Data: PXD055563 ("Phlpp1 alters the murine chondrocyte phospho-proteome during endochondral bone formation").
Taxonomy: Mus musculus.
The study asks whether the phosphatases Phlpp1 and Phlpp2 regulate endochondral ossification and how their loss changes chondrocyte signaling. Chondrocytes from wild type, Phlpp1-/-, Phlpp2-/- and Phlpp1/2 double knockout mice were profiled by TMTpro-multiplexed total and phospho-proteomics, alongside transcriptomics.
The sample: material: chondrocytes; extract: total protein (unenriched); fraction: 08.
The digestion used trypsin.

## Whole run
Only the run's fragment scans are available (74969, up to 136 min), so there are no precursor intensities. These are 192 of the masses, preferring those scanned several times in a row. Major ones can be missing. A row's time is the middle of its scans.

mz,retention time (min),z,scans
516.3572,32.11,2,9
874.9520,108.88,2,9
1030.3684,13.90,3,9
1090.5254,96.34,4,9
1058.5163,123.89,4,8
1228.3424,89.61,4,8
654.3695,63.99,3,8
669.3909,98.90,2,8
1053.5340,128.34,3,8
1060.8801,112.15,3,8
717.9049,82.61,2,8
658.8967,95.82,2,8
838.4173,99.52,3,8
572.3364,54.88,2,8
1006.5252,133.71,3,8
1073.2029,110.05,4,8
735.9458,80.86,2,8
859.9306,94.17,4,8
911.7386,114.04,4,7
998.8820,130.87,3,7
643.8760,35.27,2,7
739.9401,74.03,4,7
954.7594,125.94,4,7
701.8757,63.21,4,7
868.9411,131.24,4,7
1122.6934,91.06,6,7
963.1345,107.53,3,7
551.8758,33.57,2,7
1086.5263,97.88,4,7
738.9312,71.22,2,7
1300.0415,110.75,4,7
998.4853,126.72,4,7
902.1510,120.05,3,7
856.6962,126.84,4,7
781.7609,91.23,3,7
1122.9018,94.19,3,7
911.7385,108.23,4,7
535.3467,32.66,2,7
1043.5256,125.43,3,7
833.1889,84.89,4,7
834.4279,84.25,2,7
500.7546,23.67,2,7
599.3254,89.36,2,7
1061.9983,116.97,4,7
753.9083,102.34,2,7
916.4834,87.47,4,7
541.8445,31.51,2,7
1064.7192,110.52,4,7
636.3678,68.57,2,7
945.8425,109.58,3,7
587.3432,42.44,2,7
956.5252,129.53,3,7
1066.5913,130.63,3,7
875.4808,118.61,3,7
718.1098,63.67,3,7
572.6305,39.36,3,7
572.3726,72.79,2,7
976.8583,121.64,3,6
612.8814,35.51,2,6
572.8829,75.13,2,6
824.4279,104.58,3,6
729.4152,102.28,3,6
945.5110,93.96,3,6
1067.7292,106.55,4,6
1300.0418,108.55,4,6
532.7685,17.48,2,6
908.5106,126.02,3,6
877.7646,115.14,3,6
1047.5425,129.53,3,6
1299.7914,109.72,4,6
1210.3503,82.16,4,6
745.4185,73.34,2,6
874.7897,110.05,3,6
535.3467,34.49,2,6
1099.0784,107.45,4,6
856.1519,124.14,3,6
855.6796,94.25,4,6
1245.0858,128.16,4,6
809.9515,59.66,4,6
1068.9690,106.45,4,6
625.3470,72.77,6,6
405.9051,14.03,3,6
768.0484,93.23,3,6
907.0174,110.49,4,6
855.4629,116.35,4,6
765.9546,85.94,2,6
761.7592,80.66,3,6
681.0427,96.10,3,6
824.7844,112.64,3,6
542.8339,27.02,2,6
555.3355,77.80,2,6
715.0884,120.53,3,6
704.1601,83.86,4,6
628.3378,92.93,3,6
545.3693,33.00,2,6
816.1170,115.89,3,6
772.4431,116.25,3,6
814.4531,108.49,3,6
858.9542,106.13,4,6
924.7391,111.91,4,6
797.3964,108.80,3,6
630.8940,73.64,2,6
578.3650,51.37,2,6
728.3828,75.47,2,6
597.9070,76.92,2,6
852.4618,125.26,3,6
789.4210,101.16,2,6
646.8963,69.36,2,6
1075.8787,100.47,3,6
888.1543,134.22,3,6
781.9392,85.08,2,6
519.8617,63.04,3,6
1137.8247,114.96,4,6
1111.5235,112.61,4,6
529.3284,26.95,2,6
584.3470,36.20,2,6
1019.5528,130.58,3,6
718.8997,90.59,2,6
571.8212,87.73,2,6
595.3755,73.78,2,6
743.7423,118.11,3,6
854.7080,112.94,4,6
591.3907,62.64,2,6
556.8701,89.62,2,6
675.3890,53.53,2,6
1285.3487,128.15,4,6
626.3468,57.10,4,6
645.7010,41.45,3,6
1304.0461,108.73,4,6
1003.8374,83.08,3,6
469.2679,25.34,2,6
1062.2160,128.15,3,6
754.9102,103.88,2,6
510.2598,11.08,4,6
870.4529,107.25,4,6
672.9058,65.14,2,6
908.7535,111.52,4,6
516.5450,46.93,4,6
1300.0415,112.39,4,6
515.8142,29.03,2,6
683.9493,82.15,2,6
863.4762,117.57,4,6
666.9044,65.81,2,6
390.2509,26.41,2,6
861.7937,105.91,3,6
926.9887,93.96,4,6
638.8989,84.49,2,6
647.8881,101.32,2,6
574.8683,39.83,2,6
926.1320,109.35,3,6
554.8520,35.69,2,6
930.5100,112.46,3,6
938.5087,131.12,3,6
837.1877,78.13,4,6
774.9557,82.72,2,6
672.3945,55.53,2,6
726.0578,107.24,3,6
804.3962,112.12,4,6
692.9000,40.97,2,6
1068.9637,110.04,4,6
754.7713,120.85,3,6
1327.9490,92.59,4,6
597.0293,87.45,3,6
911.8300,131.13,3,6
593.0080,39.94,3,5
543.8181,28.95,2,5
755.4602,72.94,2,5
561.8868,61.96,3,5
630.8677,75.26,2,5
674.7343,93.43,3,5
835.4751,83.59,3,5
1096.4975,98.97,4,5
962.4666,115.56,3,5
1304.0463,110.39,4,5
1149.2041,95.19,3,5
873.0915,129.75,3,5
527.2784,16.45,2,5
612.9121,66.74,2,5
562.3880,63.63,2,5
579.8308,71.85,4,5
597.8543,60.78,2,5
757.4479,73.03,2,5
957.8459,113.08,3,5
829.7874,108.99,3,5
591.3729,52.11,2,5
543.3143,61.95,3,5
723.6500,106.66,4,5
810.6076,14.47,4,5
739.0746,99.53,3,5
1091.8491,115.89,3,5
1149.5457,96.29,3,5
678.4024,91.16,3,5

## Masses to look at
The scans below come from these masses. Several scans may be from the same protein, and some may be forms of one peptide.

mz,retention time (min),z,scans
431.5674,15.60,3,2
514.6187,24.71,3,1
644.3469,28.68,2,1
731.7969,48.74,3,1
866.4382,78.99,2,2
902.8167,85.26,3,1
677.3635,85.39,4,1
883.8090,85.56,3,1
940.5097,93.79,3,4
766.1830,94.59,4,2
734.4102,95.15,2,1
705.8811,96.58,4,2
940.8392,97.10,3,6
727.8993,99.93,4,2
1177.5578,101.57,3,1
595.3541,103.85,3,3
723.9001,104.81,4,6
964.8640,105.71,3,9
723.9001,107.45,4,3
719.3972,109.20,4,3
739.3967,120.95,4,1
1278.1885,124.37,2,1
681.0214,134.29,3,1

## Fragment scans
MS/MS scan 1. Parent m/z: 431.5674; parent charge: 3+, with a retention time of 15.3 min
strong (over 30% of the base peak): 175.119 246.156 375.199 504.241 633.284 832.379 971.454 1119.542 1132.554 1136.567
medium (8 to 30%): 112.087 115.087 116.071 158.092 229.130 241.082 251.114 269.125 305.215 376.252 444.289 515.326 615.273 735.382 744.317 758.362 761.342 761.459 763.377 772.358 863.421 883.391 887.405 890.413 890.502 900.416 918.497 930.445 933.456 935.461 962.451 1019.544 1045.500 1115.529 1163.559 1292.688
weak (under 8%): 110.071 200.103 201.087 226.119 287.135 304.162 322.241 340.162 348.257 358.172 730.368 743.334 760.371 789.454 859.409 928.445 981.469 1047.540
Annotation: {"175.119": "y_1", "304.162": "y_2", "375.199": "y_3", "504.241": "y_4", "633.284": "y_5", "761.342": "y_6", "832.379": "y_7", "789.454": "b_4", "918.497": "b_5", "158.092": "y_1-NH3", "287.135": "y_2-NH3", "358.172": "y_3-NH3", "615.273": "y_5-H2O", "743.334": "y_6-H2O", "744.317": "y_6-NH3", "515.326": "b_2-NH3", "761.459": "a_4", "890.502": "a_5", "1292.688": "precursor", "112.087": "R-NH3 immonium", "305.215": "intact tag"}
First choice: (+304.21)-RAQEEAER
Confidence in the match: 99%

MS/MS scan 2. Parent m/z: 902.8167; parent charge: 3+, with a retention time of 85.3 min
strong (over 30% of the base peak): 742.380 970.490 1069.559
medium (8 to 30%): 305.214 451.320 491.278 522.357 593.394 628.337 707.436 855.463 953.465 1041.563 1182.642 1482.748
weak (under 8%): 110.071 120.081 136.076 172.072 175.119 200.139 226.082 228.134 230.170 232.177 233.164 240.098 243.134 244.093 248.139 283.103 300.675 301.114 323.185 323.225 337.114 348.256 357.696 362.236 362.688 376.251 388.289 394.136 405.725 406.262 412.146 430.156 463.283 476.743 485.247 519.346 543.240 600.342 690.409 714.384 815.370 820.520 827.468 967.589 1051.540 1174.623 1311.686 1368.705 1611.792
Annotation: {"451.320": "y_1", "522.357": "y_2", "593.394": "y_3", "707.436": "y_4", "820.520": "y_5", "967.589": "y_6", "362.236": "b_1", "491.278": "b_2", "628.337": "b_3", "742.380": "b_4", "855.463": "b_5", "970.490": "b_6", "1069.559": "b_7", "1182.642": "b_8", "1311.686": "b_9", "1368.705": "b_10", "1482.748": "b_11", "1611.792": "b_12", "690.409": "y_4-NH3", "362.688": "b_4-H2O++", "953.465": "b_6-NH3", "476.743": "b_6-H2O++", "1051.540": "b_7-H2O", "463.283": "a_2", "600.342": "a_3", "714.384": "a_4", "827.468": "a_5", "1041.563": "a_7", "172.072": "internal-GN", "200.139": "internal-NI-CO", "226.082": "internal-NE-H2O", "228.134": "internal-NI", "243.134": "internal-LE", "244.093": "internal-NE", "283.103": "internal-EGN-H2O", "301.114": "internal-EGN", "430.156": "internal-EGNE", "110.071": "H immonium", "120.081": "F immonium", "305.214": "intact tag"}
First choice: (+304.21)-GEHNIDVLEGNEQFINAAK(+304.21)
Confidence in the match: 99%

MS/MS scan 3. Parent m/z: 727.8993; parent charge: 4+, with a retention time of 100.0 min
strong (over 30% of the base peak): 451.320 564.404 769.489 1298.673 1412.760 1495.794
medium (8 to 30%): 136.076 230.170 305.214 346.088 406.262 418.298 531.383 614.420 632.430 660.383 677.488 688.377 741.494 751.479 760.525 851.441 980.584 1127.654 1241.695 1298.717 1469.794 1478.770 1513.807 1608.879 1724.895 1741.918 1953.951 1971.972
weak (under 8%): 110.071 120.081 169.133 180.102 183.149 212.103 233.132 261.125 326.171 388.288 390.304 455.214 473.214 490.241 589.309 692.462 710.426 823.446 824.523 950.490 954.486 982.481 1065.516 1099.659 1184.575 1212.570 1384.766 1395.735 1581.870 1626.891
Annotation: {"451.320": "y_1", "564.404": "y_2", "677.488": "y_3", "824.523": "y_4", "418.298": "b_1", "531.383": "b_2", "632.430": "b_3", "769.489": "b_4", "980.584": "b_6", "1127.654": "b_7", "1241.695": "b_8", "1298.717": "b_9", "1412.760": "b_10", "1513.807": "b_11", "1626.891": "b_12", "1741.918": "b_13", "1971.972": "b_15", "760.525": "y_4-CH4SO", "614.420": "b_3-H2O", "751.479": "b_4-H2O", "1395.735": "b_10-NH3", "1495.794": "b_11-H2O", "1608.879": "b_12-H2O", "1724.895": "b_13-NH3", "1953.951": "b_15-H2O", "390.304": "a_1", "741.494": "a_4", "1099.659": "a_7", "1384.766": "a_10", "212.103": "internal-PN", "233.132": "internal-IM(+15.99)-CO", "261.125": "internal-IM(+15.99)", "346.088": "internal-DN(+0.98)D", "473.214": "internal-PNFN", "110.071": "H immonium", "120.081": "F immonium", "305.214": "intact tag"}
First choice: (+304.21)-IITHPNFNGNTLDN(+0.98)DIM(+15.99)LIK(+304.21)
Confidence in the match: 90%

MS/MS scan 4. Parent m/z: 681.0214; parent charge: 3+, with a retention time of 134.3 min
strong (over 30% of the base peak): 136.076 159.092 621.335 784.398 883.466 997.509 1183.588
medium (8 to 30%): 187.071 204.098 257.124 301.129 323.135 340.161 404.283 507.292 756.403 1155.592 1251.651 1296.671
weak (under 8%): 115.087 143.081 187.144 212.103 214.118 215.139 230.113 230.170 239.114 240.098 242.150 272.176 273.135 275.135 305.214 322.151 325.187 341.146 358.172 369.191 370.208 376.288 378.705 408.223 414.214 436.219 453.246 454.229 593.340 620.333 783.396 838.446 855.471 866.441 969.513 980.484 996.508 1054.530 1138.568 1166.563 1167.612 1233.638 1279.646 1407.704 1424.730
Annotation: {"204.098": "y_2", "275.135": "y_3", "404.283": "b_1", "507.292": "b_2", "621.335": "b_3", "784.398": "b_4", "883.466": "b_5", "997.509": "b_6", "1183.588": "b_7", "1296.671": "b_8", "1424.730": "b_9", "187.071": "y_2-NH3", "257.124": "y_3-H2O", "370.208": "y_4-H2O", "866.441": "b_5-NH3", "980.484": "b_6-NH3", "1166.563": "b_7-NH3", "1279.646": "b_8-NH3", "1407.704": "b_9-NH3", "376.288": "a_1", "593.340": "a_3", "756.403": "a_4", "855.471": "a_5", "969.513": "a_6", "1155.592": "a_7", "115.087": "internal-AA-CO", "143.081": "internal-AA", "187.144": "internal-TI-CO", "212.103": "internal-QT-H2O", "214.118": "internal-VN", "215.139": "internal-TI", "230.113": "internal-QT", "242.150": "internal-IQ", "273.135": "internal-NW-CO", "301.129": "internal-NW", "340.161": "internal-QQT-H2O", "358.172": "internal-QQT", "414.214": "internal-NWI", "136.076": "Y immonium", "159.092": "W immonium", "305.214": "intact tag"}
First choice: (+304.21)-VCNYVNWIQQTIAAN
Confidence in the match: 99%

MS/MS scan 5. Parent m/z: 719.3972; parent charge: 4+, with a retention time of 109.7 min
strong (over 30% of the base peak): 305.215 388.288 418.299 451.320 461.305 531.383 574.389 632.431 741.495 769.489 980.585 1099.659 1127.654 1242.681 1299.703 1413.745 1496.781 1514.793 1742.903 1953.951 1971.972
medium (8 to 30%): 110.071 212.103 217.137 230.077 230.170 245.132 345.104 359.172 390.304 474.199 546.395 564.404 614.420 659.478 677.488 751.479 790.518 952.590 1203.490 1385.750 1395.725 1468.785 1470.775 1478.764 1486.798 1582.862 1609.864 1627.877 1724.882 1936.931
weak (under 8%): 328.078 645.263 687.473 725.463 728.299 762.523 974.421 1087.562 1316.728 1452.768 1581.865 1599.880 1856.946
Annotation: {"451.320": "y_1", "564.404": "y_2", "677.488": "y_3", "418.299": "b_1", "531.383": "b_2", "632.431": "b_3", "769.489": "b_4", "980.585": "b_6", "1127.654": "b_7", "1395.725": "b_10", "1496.781": "b_11", "1609.864": "b_12", "1724.882": "b_13", "1953.951": "b_15", "546.395": "y_2-H2O", "659.478": "y_3-H2O", "790.518": "y_4-H2O", "614.420": "b_3-H2O", "751.479": "b_4-H2O", "1478.764": "b_11-H2O", "1936.931": "b_15-NH3", "390.304": "a_1", "741.495": "a_4", "952.590": "a_6", "1099.659": "a_7", "1468.785": "a_11", "1581.865": "a_12", "212.103": "internal-PN", "217.137": "internal-IM-CO", "230.077": "internal-DN", "245.132": "internal-IM", "345.104": "internal-DND", "359.172": "internal-PNF", "474.199": "internal-NDIM", "110.071": "H immonium", "305.215": "intact tag", "1582.862": "a_12 M+1"}
First choice: (+304.21)-IITHPNFN(-17.03)GNTLDNDIMLIK(+304.21)
Confidence in the match: 35%
Other candidates: (+304.21)-IITHPNFNGN(-17.03)TLDNDIMLIK(+304.21), 35%

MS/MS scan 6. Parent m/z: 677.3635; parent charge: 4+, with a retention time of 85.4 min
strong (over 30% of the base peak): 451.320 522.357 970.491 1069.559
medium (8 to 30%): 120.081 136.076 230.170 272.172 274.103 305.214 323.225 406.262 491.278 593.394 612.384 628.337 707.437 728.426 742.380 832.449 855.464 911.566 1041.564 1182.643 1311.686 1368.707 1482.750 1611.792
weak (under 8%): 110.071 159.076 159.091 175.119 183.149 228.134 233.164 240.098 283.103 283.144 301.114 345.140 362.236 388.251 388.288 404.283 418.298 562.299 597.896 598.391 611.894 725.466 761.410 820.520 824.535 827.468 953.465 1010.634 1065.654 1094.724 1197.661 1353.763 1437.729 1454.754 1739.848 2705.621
Same neutral mass as scan 2, in a different charge state and at about the same time. Recurring here: scan 2's b_10, b_11, b_12, y_1, y_2, y_3, y_4 and y_5.
Annotation: {"451.320": "y_1", "522.357": "y_2", "593.394": "y_3", "707.437": "y_4", "820.520": "y_5", "362.236": "b_1", "491.278": "b_2", "628.337": "b_3", "742.380": "b_4", "855.464": "b_5", "970.491": "b_6", "1069.559": "b_7", "1182.643": "b_8", "1311.686": "b_9", "1368.707": "b_10", "1482.750": "b_11", "1611.792": "b_12", "1739.848": "b_13", "953.465": "b_6-NH3", "827.468": "a_5", "1041.564": "a_7", "1454.754": "a_11", "228.134": "internal-NI", "283.103": "internal-EGN-H2O", "301.114": "internal-EGN", "110.071": "H immonium", "120.081": "F immonium", "305.214": "intact tag"}
First choice: (+304.21)-GEHNIDVLEGNEQFINAAK(+304.21)
Confidence in the match: 99%

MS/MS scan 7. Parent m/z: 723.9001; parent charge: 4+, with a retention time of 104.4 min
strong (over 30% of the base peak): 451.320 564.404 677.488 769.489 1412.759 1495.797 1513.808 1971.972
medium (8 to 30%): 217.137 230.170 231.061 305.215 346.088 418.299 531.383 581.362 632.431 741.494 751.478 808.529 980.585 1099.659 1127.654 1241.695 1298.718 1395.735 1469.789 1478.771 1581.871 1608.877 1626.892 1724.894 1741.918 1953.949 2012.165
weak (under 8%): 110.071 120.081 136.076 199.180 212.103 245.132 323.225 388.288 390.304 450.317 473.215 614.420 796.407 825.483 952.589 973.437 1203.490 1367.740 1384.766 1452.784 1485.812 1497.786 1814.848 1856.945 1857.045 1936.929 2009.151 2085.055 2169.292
Compared with scan 3, the neutral mass is about 16.00 Da lighter. Recurring here: that scan's b_10, b_11, b_12, b_13, b_15, y_1, y_2 and y_3. Moved by the same mass: scan 3's y_4 to 808.529.
Annotation: {"451.320": "y_1", "564.404": "y_2", "677.488": "y_3", "808.529": "y_4", "418.299": "b_1", "531.383": "b_2", "632.431": "b_3", "769.489": "b_4", "980.585": "b_6", "1127.654": "b_7", "1241.695": "b_8", "1298.718": "b_9", "1412.759": "b_10", "1513.808": "b_11", "1626.892": "b_12", "1741.918": "b_13", "1856.945": "b_14", "1971.972": "b_15", "2085.055": "b_16", "614.420": "b_3-H2O", "751.478": "b_4-H2O", "1395.735": "b_10-NH3", "1495.797": "b_11-H2O", "1608.877": "b_12-H2O", "1724.894": "b_13-NH3", "1953.949": "b_15-H2O", "390.304": "a_1", "741.494": "a_4", "952.589": "a_6", "1099.659": "a_7", "1384.766": "a_10", "1485.812": "a_11", "212.103": "internal-PN", "217.137": "internal-IM-CO", "231.061": "internal-DN(+0.98)", "245.132": "internal-IM", "346.088": "internal-DN(+0.98)D", "473.215": "internal-PNFN", "110.071": "H immonium", "120.081": "F immonium", "305.215": "intact tag"}
First choice: (+304.21)-IITHPNFNGNTLDN(+0.98)DIMLIK(+304.21)
Confidence in the match: 95%

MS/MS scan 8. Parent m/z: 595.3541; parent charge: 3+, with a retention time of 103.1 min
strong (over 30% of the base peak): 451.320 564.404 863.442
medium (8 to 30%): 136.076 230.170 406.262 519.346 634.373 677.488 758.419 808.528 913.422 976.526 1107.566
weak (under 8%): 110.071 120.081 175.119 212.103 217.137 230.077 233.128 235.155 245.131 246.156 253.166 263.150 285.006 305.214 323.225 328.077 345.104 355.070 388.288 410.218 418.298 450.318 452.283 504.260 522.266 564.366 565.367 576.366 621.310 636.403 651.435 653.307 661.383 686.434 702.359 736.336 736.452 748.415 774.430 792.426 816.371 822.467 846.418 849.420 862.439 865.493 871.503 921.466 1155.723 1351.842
Relative to scan 7, the neutral mass is about 1108.53 Da lighter. Recurring here: scan 7's y_1, y_2, y_3 and y_4. Moved by the same mass: scan 7's b_14 to 748.415 (b_4 here), b_15 to 863.442 (b_5 here), b_16 to 976.526 (b_6 here).
Annotation: {"451.320": "y_1", "564.404": "y_2", "677.488": "y_3", "808.528": "y_4", "406.262": "b_1", "519.346": "b_2", "634.373": "b_3", "748.415": "b_4", "863.442": "b_5", "976.526": "b_6", "1107.566": "b_7", "846.418": "b_5-NH3", "217.137": "internal-IM-CO", "230.077": "internal-DN", "245.131": "internal-IM", "345.104": "internal-DND", "305.214": "intact tag"}
First choice: (+304.21)-TLDNDIMLIK(+304.21)
Confidence in the match: 99%

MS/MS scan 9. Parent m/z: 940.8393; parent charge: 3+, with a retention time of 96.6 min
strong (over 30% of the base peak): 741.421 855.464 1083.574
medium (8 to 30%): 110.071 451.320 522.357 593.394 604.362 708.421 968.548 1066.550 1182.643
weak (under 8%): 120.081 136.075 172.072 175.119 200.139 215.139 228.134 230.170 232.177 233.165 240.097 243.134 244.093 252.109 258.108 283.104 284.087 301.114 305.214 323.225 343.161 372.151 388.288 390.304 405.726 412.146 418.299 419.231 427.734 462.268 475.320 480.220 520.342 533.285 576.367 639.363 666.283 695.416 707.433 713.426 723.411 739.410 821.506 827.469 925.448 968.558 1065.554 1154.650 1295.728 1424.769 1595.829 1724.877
Relative to scan 2, the neutral mass is about 114.07 Da heavier. Recurring here: scan 2's y_1, y_2 and y_3. Shifted by that mass: scan 2's y_4 to 821.506 (y_5 here).
Annotation: {"451.320": "y_1", "522.357": "y_2", "593.394": "y_3", "708.421": "y_4", "821.506": "y_5", "418.299": "b_1", "475.320": "b_2", "604.362": "b_3", "741.421": "b_4", "855.464": "b_5", "968.548": "b_6", "1083.574": "b_7", "1182.643": "b_8", "1295.728": "b_9", "1424.769": "b_10", "1595.829": "b_12", "1724.877": "b_13", "723.411": "b_4-H2O", "419.231": "b_5-H2O++", "1065.554": "b_7-H2O", "1066.550": "b_7-NH3", "533.285": "b_7-H2O++", "639.363": "b_9-H2O++", "390.304": "a_1", "576.367": "a_3", "713.426": "a_4", "827.469": "a_5", "1154.650": "a_8", "172.072": "internal-GN", "200.139": "internal-NI-CO", "215.139": "internal-LE-CO", "228.134": "internal-NI", "240.097": "internal-EQ-H2O", "243.134": "internal-LE", "244.093": "internal-NE", "252.109": "internal-HN", "258.108": "internal-EQ", "283.104": "internal-EGN-H2O", "301.114": "internal-EGN", "343.161": "internal-NID", "372.151": "internal-NEQ", "480.220": "internal-HNID", "110.071": "H immonium", "120.081": "F immonium", "305.214": "intact tag"}
First choice: (+304.21)-LGEHNIDVLEGNEQFIN(+0.98)AAK(+304.21)
Confidence in the match: 99%

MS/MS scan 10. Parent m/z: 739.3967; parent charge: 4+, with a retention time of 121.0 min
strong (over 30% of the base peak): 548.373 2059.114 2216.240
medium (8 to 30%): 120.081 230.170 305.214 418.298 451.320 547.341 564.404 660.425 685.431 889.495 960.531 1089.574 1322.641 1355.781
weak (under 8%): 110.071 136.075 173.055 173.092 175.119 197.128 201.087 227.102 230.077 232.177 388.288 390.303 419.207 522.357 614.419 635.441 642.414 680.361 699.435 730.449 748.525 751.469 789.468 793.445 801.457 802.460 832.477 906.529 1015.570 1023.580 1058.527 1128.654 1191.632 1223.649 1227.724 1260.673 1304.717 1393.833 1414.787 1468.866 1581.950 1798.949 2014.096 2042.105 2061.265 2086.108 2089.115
Annotation: {"451.320": "y_1", "548.373": "y_2", "685.431": "y_3", "1191.632": "y_7", "1304.717": "y_8", "418.298": "b_1", "547.341": "b_2", "660.425": "b_3", "832.477": "b_5", "889.495": "b_6", "960.531": "b_7", "1089.574": "b_8", "642.414": "b_3-H2O", "699.435": "b_4-H2O", "390.303": "a_1", "230.077": "internal-GDG", "110.071": "H immonium", "120.081": "F immonium", "136.075": "Y immonium", "305.214": "intact tag"}
First choice: (+304.21)-IEIGDGAELTAEFLYDEVHPK(+304.21)
Confidence in the match: 99%

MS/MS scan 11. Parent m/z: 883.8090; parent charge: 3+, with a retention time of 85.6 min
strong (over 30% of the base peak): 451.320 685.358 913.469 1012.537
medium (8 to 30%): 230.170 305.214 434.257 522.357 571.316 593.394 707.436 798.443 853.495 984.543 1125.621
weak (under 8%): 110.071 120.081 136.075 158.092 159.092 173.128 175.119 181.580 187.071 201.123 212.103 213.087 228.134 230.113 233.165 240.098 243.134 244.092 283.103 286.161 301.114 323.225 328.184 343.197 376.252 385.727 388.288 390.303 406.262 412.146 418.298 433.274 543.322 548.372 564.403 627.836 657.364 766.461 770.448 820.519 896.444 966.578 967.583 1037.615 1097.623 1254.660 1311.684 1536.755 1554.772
Relative to scan 6, this peptide measures about 57.02 Da lighter. The peaks in common include that scan's y_1, y_2, y_3, y_4 and y_5. Shifted by that mass: scan 6's b_2 to 434.257 (b_1 here), b_3 to 571.316 (b_2 here), b_4 to 685.358 (b_3 here), b_5 to 798.443 (b_4 here), b_6 to 913.469 (b_5 here).
Annotation: {"451.320": "y_1", "522.357": "y_2", "593.394": "y_3", "707.436": "y_4", "820.519": "y_5", "967.583": "y_6", "434.257": "b_1", "571.316": "b_2", "286.161": "b_2++", "685.358": "b_3", "798.443": "b_4", "913.469": "b_5", "1012.537": "b_6", "1125.621": "b_7", "1254.660": "b_8", "627.836": "b_8++", "1311.684": "b_9", "1554.772": "b_11", "896.444": "b_5-NH3", "1536.755": "b_11-H2O", "406.262": "a_1", "543.322": "a_2", "657.364": "a_3", "770.448": "a_4", "984.543": "a_6", "1097.623": "a_7", "187.071": "internal-EG", "228.134": "internal-NI", "243.134": "internal-LE", "244.092": "internal-NE", "283.103": "internal-EGN-H2O", "301.114": "internal-EGN", "328.184": "internal-IDV", "110.071": "H immonium", "120.081": "F immonium", "305.214": "intact tag"}
First choice: (+304.21)-EHNIDVLEGNEQFINAAK(+304.21)
Confidence in the match: 99%

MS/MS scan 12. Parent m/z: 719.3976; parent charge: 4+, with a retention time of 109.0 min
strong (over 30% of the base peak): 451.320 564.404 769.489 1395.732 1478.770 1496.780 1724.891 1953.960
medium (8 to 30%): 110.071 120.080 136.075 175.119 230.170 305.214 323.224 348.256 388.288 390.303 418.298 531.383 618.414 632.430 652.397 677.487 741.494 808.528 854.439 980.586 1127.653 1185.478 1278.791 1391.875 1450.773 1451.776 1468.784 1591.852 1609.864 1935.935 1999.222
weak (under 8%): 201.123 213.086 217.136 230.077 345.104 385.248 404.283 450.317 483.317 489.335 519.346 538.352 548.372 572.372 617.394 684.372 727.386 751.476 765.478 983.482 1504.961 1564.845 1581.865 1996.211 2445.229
Annotation: {"451.320": "y_1", "564.404": "y_2", "677.487": "y_3", "808.528": "y_4", "418.298": "b_1", "531.383": "b_2", "632.430": "b_3", "769.489": "b_4", "385.248": "b_4++", "980.586": "b_6", "1127.653": "b_7", "1395.732": "b_10", "1496.780": "b_11", "1609.864": "b_12", "1724.891": "b_13", "1953.960": "b_15", "751.476": "b_4-H2O", "1478.770": "b_11-H2O", "1591.852": "b_12-H2O", "854.439": "b_13-NH3++", "1935.935": "b_15-H2O", "390.303": "a_1", "741.494": "a_4", "1468.784": "a_11", "1581.865": "a_12", "230.077": "internal-DN", "345.104": "internal-DND", "110.071": "H immonium", "120.080": "F immonium", "305.214": "intact tag"}
First choice: (+304.21)-IITHPNFNGN(-17.03)TLDNDIMLIK(+304.21)
Confidence in the match: 35%
Other candidates: (+304.21)-IITHPNFN(-17.03)GNTLDNDIMLIK(+304.21), 35%

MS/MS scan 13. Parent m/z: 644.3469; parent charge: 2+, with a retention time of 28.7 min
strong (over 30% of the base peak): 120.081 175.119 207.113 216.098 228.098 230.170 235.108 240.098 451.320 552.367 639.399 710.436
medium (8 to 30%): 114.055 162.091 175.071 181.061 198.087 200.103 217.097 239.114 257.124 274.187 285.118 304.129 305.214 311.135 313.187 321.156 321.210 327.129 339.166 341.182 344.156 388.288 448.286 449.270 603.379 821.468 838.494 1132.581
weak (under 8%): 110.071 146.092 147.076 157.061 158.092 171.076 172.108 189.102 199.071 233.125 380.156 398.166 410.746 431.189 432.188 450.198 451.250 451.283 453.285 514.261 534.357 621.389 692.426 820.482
Annotation: {"451.320": "y_1", "552.367": "y_2", "639.399": "y_3", "710.436": "y_4", "838.494": "y_5", "235.108": "b_2", "450.198": "b_4", "534.357": "y_2-H2O", "621.389": "y_3-H2O", "692.426": "y_4-H2O", "820.482": "y_5-H2O", "821.468": "y_5-NH3", "410.746": "y_5-H2O++", "217.097": "b_2-H2O", "304.129": "b_3-H2O", "432.188": "b_4-H2O", "207.113": "a_2", "147.076": "internal-SS-CO", "157.061": "internal-SS-H2O", "172.108": "internal-QA-CO", "175.071": "internal-SS", "198.087": "internal-SQ-H2O", "200.103": "internal-QA", "216.098": "internal-SQ", "257.124": "internal-QQ", "344.156": "internal-SQQ", "431.189": "internal-SSQQ", "120.081": "F immonium", "305.214": "intact tag"}
First choice: FSSQQASTK(+304.21)
Confidence in the match: 99%

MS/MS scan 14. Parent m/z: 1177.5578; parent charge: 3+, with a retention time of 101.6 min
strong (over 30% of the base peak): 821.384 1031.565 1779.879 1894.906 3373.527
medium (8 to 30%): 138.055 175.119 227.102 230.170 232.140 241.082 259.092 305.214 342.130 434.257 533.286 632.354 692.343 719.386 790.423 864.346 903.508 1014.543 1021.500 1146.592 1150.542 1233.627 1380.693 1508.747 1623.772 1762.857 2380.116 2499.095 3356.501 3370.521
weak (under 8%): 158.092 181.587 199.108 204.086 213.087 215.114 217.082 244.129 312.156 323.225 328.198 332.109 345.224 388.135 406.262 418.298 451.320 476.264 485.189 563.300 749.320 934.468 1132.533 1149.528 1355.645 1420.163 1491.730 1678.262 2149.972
Annotation: {"175.119": "y_1", "232.140": "y_2", "345.224": "y_3", "476.264": "y_4", "533.286": "y_5", "632.354": "y_6", "719.386": "y_7", "790.423": "y_8", "903.508": "y_9", "1031.565": "y_10", "1146.592": "y_11", "1233.627": "y_12", "1380.693": "y_13", "1508.747": "y_14", "1623.772": "y_15", "1779.879": "y_16", "1894.906": "y_17", "2380.116": "y_21", "434.257": "b_1", "563.300": "b_2", "692.343": "b_3", "821.384": "b_4", "934.468": "b_5", "1021.500": "b_6", "1150.542": "b_7", "2149.972": "b_15", "2499.095": "b_18", "1678.262": "b_27++", "158.092": "y_1-NH3", "215.114": "y_2-NH3", "328.198": "y_3-NH3", "1014.543": "y_10-NH3", "1491.730": "y_14-NH3", "1762.857": "y_16-NH3", "1132.533": "b_7-H2O", "406.262": "a_1", "217.082": "internal-SE", "241.082": "internal-EE-H2O", "244.129": "internal-SVG", "259.092": "internal-EE", "388.135": "internal-EEE", "305.214": "intact tag"}
First choice: (+304.21)-EEEEISELQEDDRDQFSDQLASVGMLGR with an M+1 precursor
Confidence in the match: 99%

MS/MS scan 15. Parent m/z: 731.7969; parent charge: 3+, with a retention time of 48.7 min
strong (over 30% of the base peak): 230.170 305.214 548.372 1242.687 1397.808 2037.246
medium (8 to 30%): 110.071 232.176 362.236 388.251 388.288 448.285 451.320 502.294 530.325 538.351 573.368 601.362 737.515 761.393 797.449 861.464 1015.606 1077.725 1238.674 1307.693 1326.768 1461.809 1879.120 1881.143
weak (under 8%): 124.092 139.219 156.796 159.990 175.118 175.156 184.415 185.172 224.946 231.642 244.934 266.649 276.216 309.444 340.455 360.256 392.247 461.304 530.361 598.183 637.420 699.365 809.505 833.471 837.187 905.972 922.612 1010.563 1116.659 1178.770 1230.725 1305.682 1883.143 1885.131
Annotation: {"451.320": "y_1", "548.372": "y_2", "1077.725": "y_4", "1178.770": "y_5", "737.515": "b_1", "1015.606": "b_3", "1116.659": "b_4", "530.361": "y_2-H2O", "305.214": "intact tag"}
First choice: (+304.21)-K(+304.21)YDTPK(+304.21)PK(+304.21)
Confidence in the match: 80%

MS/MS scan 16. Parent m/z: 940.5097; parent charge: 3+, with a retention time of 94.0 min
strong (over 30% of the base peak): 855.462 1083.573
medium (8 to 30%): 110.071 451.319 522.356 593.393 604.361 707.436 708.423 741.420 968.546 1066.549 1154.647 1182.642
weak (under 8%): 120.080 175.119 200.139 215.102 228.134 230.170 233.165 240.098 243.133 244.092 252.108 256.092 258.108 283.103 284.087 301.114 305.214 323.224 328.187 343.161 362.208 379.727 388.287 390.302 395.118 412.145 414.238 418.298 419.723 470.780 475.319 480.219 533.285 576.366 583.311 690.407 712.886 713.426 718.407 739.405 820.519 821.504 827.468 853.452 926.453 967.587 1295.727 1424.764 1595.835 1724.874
Against scan 9, this peptide measures about 0.99 Da lighter. The peaks in common include that scan's b_8, b_9, b_10, b_12, b_13, y_1, y_2 and y_3. Moved by the same mass: that scan's y_4 to 707.436, y_5 to 820.519.
Annotation: {"451.319": "y_1", "522.356": "y_2", "593.393": "y_3", "707.436": "y_4", "820.519": "y_5", "967.587": "y_6", "418.298": "b_1", "475.319": "b_2", "604.361": "b_3", "741.420": "b_4", "855.462": "b_5", "968.546": "b_6", "1083.573": "b_7", "1182.642": "b_8", "1295.727": "b_9", "1424.764": "b_10", "712.886": "b_10++", "1595.835": "b_12", "1724.874": "b_13", "690.407": "y_4-NH3", "362.208": "b_4-H2O++", "419.723": "b_5-NH3++", "1066.549": "b_7-NH3", "533.285": "b_7-H2O++", "583.311": "b_8-NH3++", "390.302": "a_1", "576.366": "a_3", "713.426": "a_4", "827.468": "a_5", "1154.647": "a_8", "200.139": "internal-NI-CO", "215.102": "internal-DV", "228.134": "internal-NI", "240.098": "internal-EQ-H2O", "243.133": "internal-LE", "244.092": "internal-NE", "252.108": "internal-HN", "258.108": "internal-EQ", "283.103": "internal-EGN-H2O", "301.114": "internal-EGN", "328.187": "internal-IDV", "343.161": "internal-NID", "480.219": "internal-HNID", "110.071": "H immonium", "120.080": "F immonium", "305.214": "intact tag"}
First choice: (+304.21)-LGEHNIDVLEGNEQFINAAK(+304.21)
Confidence in the match: 99%

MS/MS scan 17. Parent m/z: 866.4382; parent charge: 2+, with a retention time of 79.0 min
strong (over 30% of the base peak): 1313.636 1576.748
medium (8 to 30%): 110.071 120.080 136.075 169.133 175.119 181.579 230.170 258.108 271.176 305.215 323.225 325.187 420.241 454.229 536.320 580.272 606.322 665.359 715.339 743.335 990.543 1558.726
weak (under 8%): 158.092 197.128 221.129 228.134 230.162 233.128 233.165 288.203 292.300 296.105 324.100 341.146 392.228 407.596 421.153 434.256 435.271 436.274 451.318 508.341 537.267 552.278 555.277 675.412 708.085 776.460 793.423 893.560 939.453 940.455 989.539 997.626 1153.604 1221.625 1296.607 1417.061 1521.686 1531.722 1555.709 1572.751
Annotation: {"175.119": "y_1", "288.203": "y_2", "435.271": "y_3", "536.320": "y_4", "665.359": "y_5", "793.423": "y_6", "989.539": "y_8", "420.241": "b_1", "580.272": "b_2", "743.335": "b_3", "939.453": "b_5", "158.092": "y_1-NH3", "271.176": "y_2-NH3", "552.278": "a_2", "715.339": "a_3", "325.187": "internal-PVQ", "421.153": "internal-C(+57.02)YP", "454.229": "internal-PVQE", "555.277": "internal-PVQET", "120.080": "F immonium", "136.075": "Y immonium", "305.215": "intact tag", "940.455": "b_5 M+1"}
First choice: (+304.21)-DC(+57.02)YPVQETFIR
Confidence in the match: 99%

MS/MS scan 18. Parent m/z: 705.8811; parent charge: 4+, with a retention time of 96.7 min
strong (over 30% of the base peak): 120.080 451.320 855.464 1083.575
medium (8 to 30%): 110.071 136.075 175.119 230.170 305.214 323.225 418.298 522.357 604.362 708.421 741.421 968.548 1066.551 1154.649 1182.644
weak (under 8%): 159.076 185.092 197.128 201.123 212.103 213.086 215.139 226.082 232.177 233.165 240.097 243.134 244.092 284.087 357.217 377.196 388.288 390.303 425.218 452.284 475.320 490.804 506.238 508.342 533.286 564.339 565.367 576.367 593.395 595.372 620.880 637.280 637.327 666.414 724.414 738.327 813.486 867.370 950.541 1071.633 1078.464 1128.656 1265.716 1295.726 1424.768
The same neutral mass as scan 9, in a different charge state and at about the same time. Recurring here: scan 9's b_7, b_8, b_9, b_10, y_1, y_2, y_3 and y_4.
Annotation: {"451.320": "y_1", "522.357": "y_2", "593.395": "y_3", "708.421": "y_4", "418.298": "b_1", "475.320": "b_2", "604.362": "b_3", "741.421": "b_4", "855.464": "b_5", "968.548": "b_6", "1083.575": "b_7", "1182.644": "b_8", "1295.726": "b_9", "1424.768": "b_10", "950.541": "b_6-H2O", "1066.551": "b_7-NH3", "533.286": "b_7-H2O++", "390.303": "a_1", "576.367": "a_3", "1154.649": "a_8", "215.139": "internal-LE-CO", "226.082": "internal-NE-H2O", "243.134": "internal-LE", "244.092": "internal-NE", "110.071": "H immonium", "120.080": "F immonium", "305.214": "intact tag"}
First choice: (+304.21)-LGEHNIDVLEGNEQFIN(+0.98)AAK(+304.21)
Confidence in the match: 95%

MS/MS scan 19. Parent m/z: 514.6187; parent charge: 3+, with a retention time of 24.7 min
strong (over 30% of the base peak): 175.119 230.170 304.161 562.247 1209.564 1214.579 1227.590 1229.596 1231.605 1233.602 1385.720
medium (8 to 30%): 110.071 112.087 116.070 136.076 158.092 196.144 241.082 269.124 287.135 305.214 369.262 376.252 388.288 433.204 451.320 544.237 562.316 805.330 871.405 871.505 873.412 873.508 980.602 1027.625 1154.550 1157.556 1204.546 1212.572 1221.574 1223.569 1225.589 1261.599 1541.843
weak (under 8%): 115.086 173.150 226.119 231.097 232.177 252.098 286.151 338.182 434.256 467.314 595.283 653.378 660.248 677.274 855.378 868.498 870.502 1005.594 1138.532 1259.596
Annotation: {"175.119": "y_1", "304.161": "y_2", "433.204": "y_3", "562.247": "y_4", "677.274": "y_5", "805.330": "y_6", "369.262": "b_1++", "980.602": "b_3", "158.092": "y_1-NH3", "286.151": "y_2-H2O", "287.135": "y_2-NH3", "544.237": "y_4-H2O", "660.248": "y_5-NH3", "1541.843": "precursor", "112.087": "R-NH3 immonium", "305.214": "intact tag"}
First choice: (+304.21)-K(+304.21)QDEEER
Confidence in the match: 99%

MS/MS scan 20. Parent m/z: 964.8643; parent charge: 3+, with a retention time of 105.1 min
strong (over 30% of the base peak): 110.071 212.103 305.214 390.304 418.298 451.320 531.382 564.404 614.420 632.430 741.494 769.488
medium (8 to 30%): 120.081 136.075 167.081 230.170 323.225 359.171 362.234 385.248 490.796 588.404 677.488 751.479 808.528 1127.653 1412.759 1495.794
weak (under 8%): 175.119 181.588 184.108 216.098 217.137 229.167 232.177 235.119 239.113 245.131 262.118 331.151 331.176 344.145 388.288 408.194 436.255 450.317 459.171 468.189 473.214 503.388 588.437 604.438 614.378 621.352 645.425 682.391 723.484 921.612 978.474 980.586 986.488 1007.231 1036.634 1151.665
The same neutral mass as scan 7, at another charge. The peaks in common include that scan's b_4, b_6, b_7, b_10, y_1, y_2, y_3 and y_4.
Annotation: {"451.320": "y_1", "564.404": "y_2", "677.488": "y_3", "808.528": "y_4", "921.612": "y_5", "1036.634": "y_6", "1151.665": "y_7", "418.298": "b_1", "531.382": "b_2", "632.430": "b_3", "769.488": "b_4", "385.248": "b_4++", "980.586": "b_6", "490.796": "b_6++", "1127.653": "b_7", "621.352": "b_8++", "1412.759": "b_10", "986.488": "b_15++", "614.420": "b_3-H2O", "751.479": "b_4-H2O", "1495.794": "b_11-H2O", "390.304": "a_1", "503.388": "a_2", "604.438": "a_3", "741.494": "a_4", "184.108": "internal-PN-CO", "212.103": "internal-PN", "216.098": "internal-NT", "217.137": "internal-IM-CO", "235.119": "internal-HP", "239.113": "internal-TH", "245.131": "internal-IM", "262.118": "internal-NF", "344.145": "internal-LDN(+0.98)", "359.171": "internal-PNF", "459.171": "internal-LDN(+0.98)D", "473.214": "internal-PNFN", "110.071": "H immonium", "120.081": "F immonium", "305.214": "intact tag"}
First choice: (+304.21)-IITHPNFNGNTLDN(+0.98)DIMLIK(+304.21)
Confidence in the match: 98%

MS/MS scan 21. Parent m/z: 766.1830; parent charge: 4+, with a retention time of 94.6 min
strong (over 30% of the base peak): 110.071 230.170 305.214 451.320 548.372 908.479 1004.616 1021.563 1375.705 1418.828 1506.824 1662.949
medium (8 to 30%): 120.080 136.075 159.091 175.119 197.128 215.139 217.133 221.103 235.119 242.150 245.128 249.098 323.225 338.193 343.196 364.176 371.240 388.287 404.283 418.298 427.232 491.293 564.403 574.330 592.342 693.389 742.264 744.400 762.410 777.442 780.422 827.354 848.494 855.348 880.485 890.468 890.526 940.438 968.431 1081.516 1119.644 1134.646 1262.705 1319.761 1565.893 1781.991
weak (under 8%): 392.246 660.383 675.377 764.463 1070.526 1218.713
Annotation: {"175.119": "y_1", "371.240": "y_3", "1004.616": "y_6", "1119.644": "y_7", "1218.713": "y_8", "1319.761": "y_9", "660.383": "y_9++", "1418.828": "y_10", "1565.893": "y_11", "1662.949": "y_12", "491.293": "b_1", "592.342": "b_2", "693.389": "b_3", "780.422": "b_4", "908.479": "b_5", "1021.563": "b_6", "1134.646": "b_7", "1262.705": "b_8", "1781.991": "y_13-H2O", "574.330": "b_2-H2O", "675.377": "b_3-H2O", "762.410": "b_4-H2O", "890.468": "b_5-H2O", "880.485": "a_5", "197.128": "internal-PV", "217.133": "internal-PF-CO", "235.119": "internal-HP", "242.150": "internal-QL", "245.128": "internal-PF", "110.071": "H immonium", "120.080": "F immonium", "159.091": "W immonium", "305.214": "intact tag"}
First choice: (+304.21)-WTTSQLLQHPFVTVDSNK(+304.21)PVR
Confidence in the match: 99%

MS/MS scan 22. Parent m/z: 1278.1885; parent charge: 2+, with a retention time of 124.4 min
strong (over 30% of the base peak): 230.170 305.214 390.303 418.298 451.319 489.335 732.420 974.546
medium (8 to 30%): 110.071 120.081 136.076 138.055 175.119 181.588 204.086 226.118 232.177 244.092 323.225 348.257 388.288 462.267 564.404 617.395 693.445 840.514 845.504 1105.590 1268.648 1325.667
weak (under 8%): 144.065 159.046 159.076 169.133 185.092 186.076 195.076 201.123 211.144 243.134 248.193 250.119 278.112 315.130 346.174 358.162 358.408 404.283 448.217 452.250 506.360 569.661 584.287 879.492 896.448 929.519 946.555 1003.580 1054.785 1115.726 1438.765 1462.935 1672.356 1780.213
Annotation: {"451.319": "y_1", "564.404": "y_2", "693.445": "y_3", "840.514": "y_4", "1003.580": "y_5", "418.298": "b_1", "489.335": "b_2", "617.395": "b_3", "732.420": "b_4", "845.504": "b_5", "974.546": "b_6", "1105.590": "b_7", "1268.648": "b_8", "1325.667": "b_9", "1438.765": "b_10", "390.303": "a_1", "946.555": "a_6", "243.134": "internal-LE", "244.092": "internal-QD", "250.119": "internal-NY-CO", "278.112": "internal-NY", "315.130": "internal-AQD", "358.162": "internal-DLE", "448.217": "internal-YGIN", "120.081": "F immonium", "136.076": "Y immonium", "305.214": "intact tag"}
First choice: (+304.21)-IAQDLEMYGINYFEIK(+304.21)
Confidence in the match: 99%

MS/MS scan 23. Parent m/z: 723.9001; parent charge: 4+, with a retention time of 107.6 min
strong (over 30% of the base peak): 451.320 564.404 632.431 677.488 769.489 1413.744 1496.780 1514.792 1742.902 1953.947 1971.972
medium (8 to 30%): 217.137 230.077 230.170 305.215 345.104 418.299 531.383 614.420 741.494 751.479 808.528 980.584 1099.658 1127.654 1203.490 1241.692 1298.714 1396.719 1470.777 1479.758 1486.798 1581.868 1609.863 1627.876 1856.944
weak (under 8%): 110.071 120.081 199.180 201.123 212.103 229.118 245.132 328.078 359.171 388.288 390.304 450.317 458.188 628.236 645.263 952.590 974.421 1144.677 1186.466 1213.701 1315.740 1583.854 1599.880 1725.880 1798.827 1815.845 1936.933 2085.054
The same precursor as scan 7, but 3 min later. A modification may sit on another residue here, which would move the fragments between the two sites. The peaks in common include that scan's b_9, b_14, b_15, b_16, y_1, y_2, y_3 and y_4.
Annotation: {"451.320": "y_1", "564.404": "y_2", "677.488": "y_3", "808.528": "y_4", "418.299": "b_1", "531.383": "b_2", "632.431": "b_3", "769.489": "b_4", "980.584": "b_6", "1127.654": "b_7", "1241.692": "b_8", "1298.714": "b_9", "1413.744": "b_10", "1514.792": "b_11", "1627.876": "b_12", "1742.902": "b_13", "1856.944": "b_14", "1971.972": "b_15", "2085.054": "b_16", "614.420": "b_3-H2O", "751.479": "b_4-H2O", "1396.719": "b_10-NH3", "1496.780": "b_11-H2O", "1609.863": "b_12-H2O", "1725.880": "b_13-NH3", "1953.947": "b_15-H2O", "390.304": "a_1", "741.494": "a_4", "952.590": "a_6", "1099.658": "a_7", "1213.701": "a_8", "1486.798": "a_11", "1599.880": "a_12", "201.123": "internal-LD-CO", "212.103": "internal-PN", "217.137": "internal-IM-CO", "229.118": "internal-LD", "230.077": "internal-DN", "245.132": "internal-IM", "345.104": "internal-DND", "359.171": "internal-PNF", "458.188": "internal-LDND", "645.263": "internal-PNFNGN(+0.98)", "110.071": "H immonium", "120.081": "F immonium", "305.215": "intact tag"}
First choice: (+304.21)-IITHPNFNGN(+0.98)TLDNDIMLIK(+304.21)
Confidence in the match: 90%
Other candidates: (+304.21)-IITHPNFN(+0.98)GNTLDNDIMLIK(+304.21), 5%

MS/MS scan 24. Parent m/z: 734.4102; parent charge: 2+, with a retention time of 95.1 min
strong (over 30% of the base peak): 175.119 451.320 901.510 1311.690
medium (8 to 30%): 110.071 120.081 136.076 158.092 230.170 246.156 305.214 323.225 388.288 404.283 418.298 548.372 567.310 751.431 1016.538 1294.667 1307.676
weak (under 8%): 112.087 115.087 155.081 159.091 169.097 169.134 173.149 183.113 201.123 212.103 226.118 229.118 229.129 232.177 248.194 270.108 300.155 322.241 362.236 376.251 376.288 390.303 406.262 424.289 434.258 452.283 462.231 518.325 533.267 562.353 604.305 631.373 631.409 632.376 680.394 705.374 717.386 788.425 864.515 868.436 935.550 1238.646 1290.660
Annotation: {"175.119": "y_1", "246.156": "y_2", "462.231": "y_4", "533.267": "y_5", "604.305": "y_6", "717.386": "y_7", "788.425": "y_8", "901.510": "y_9", "1016.538": "y_10", "452.283": "b_1", "567.310": "b_2", "680.394": "b_3", "751.431": "b_4", "864.515": "b_5", "935.550": "b_6", "158.092": "y_1-NH3", "229.129": "y_2-NH3", "424.289": "a_1", "300.155": "internal-DLA", "112.087": "R-NH3 immonium", "120.081": "F immonium", "305.214": "intact tag"}
First choice: (+304.21)-FDLALAASEAR
Confidence in the match: 99%

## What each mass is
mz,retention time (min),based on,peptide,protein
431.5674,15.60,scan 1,(+304.21)-RAQEEAER,Ezr
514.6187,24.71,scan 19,(+304.21)-K(+304.21)QDEEER,Ctr9
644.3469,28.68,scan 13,FSSQQASTK(+304.21),Psip1
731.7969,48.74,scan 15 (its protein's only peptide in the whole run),(+304.21)-K(+304.21)YDTPK(+304.21)PK(+304.21) (uncertain),"Ssr2, if the peptide is right (rests on one peptide)"
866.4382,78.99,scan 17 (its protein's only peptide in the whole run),(+304.21)-DC(+57.02)YPVQETFIR,Epdr1 (rests on one peptide)
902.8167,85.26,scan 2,(+304.21)-GEHNIDVLEGNEQFINAAK(+304.21),"Trypsin (P00761) of Sus scrofa, a contaminant"
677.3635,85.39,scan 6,(+304.21)-GEHNIDVLEGNEQFINAAK(+304.21),"Trypsin (P00761) of Sus scrofa, a contaminant"
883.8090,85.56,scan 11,(+304.21)-EHNIDVLEGNEQFINAAK(+304.21),"Trypsin (P00761) of Sus scrofa, a contaminant"
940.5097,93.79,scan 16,(+304.21)-LGEHNIDVLEGNEQFINAAK(+304.21),"Trypsin (P00761) of Sus scrofa, a contaminant"
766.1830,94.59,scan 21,(+304.21)-WTTSQLLQHPFVTVDSNK(+304.21)PVR,Slk
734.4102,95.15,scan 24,(+304.21)-FDLALAASEAR,Ctr9
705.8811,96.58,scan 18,(+304.21)-LGEHNIDVLEGNEQFIN(+0.98)AAK(+304.21),"Trypsin (P00761) of Sus scrofa, a contaminant"
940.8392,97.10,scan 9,(+304.21)-LGEHNIDVLEGNEQFIN(+0.98)AAK(+304.21),"Trypsin (P00761) of Sus scrofa, a contaminant"
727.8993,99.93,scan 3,(+304.21)-IITHPNFNGNTLDN(+0.98)DIM(+15.99)LIK(+304.21),"Trypsin (P00761) of Sus scrofa, a contaminant"
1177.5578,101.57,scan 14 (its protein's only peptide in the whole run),(+304.21)-EEEEISELQEDDRDQFSDQLASVGMLGR with an M+1 precursor,Xpo4 (rests on one peptide)
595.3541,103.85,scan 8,(+304.21)-TLDNDIMLIK(+304.21),"Trypsin (P00761) of Sus scrofa, a contaminant"
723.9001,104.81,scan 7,(+304.21)-IITHPNFNGNTLDN(+0.98)DIMLIK(+304.21),"Trypsin (P00761) of Sus scrofa, a contaminant"
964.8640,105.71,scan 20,(+304.21)-IITHPNFNGNTLDN(+0.98)DIMLIK(+304.21),"Trypsin (P00761) of Sus scrofa, a contaminant"
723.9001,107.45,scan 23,(+304.21)-IITHPNFNGN(+0.98)TLDNDIMLIK(+304.21) (site uncertain),"Trypsin (P00761) of Sus scrofa, a contaminant"
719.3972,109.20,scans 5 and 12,(+304.21)-IITHPNFNGN(-17.03)TLDNDIMLIK(+304.21) (only a guess),"Trypsin (P00761) of Sus scrofa, a contaminant, if the peptide is right"
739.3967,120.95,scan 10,(+304.21)-IEIGDGAELTAEFLYDEVHPK(+304.21),Twf2
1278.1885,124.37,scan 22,(+304.21)-IAQDLEMYGINYFEIK(+304.21),Ezr
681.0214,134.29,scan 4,(+304.21)-VCNYVNWIQQTIAAN,"Trypsin (P00761) of Sus scrofa, a contaminant"

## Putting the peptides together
- Scans 1 and 22: 2 peptides of Ezrin (Ezr, P26040). These scans cover residues 194-209 and 381-388 of its 586 residues.
- Scans 2, 3, 4, 6, 7, 8, 9, 11, 16, 18, 20 and 23: 6 peptides of Trypsin (P00761, Sus scrofa), a common contaminant. These scans cover residues 58-97 and 217-231 of its 231 residues. Scans 5 and 12 may belong here too.
- Scans 19 and 24: 2 peptides of RNA polymerase-associated protein CTR9 homolog (Ctr9, Q62018). These scans cover residues 805-815 and 833-839 of its 1173 residues.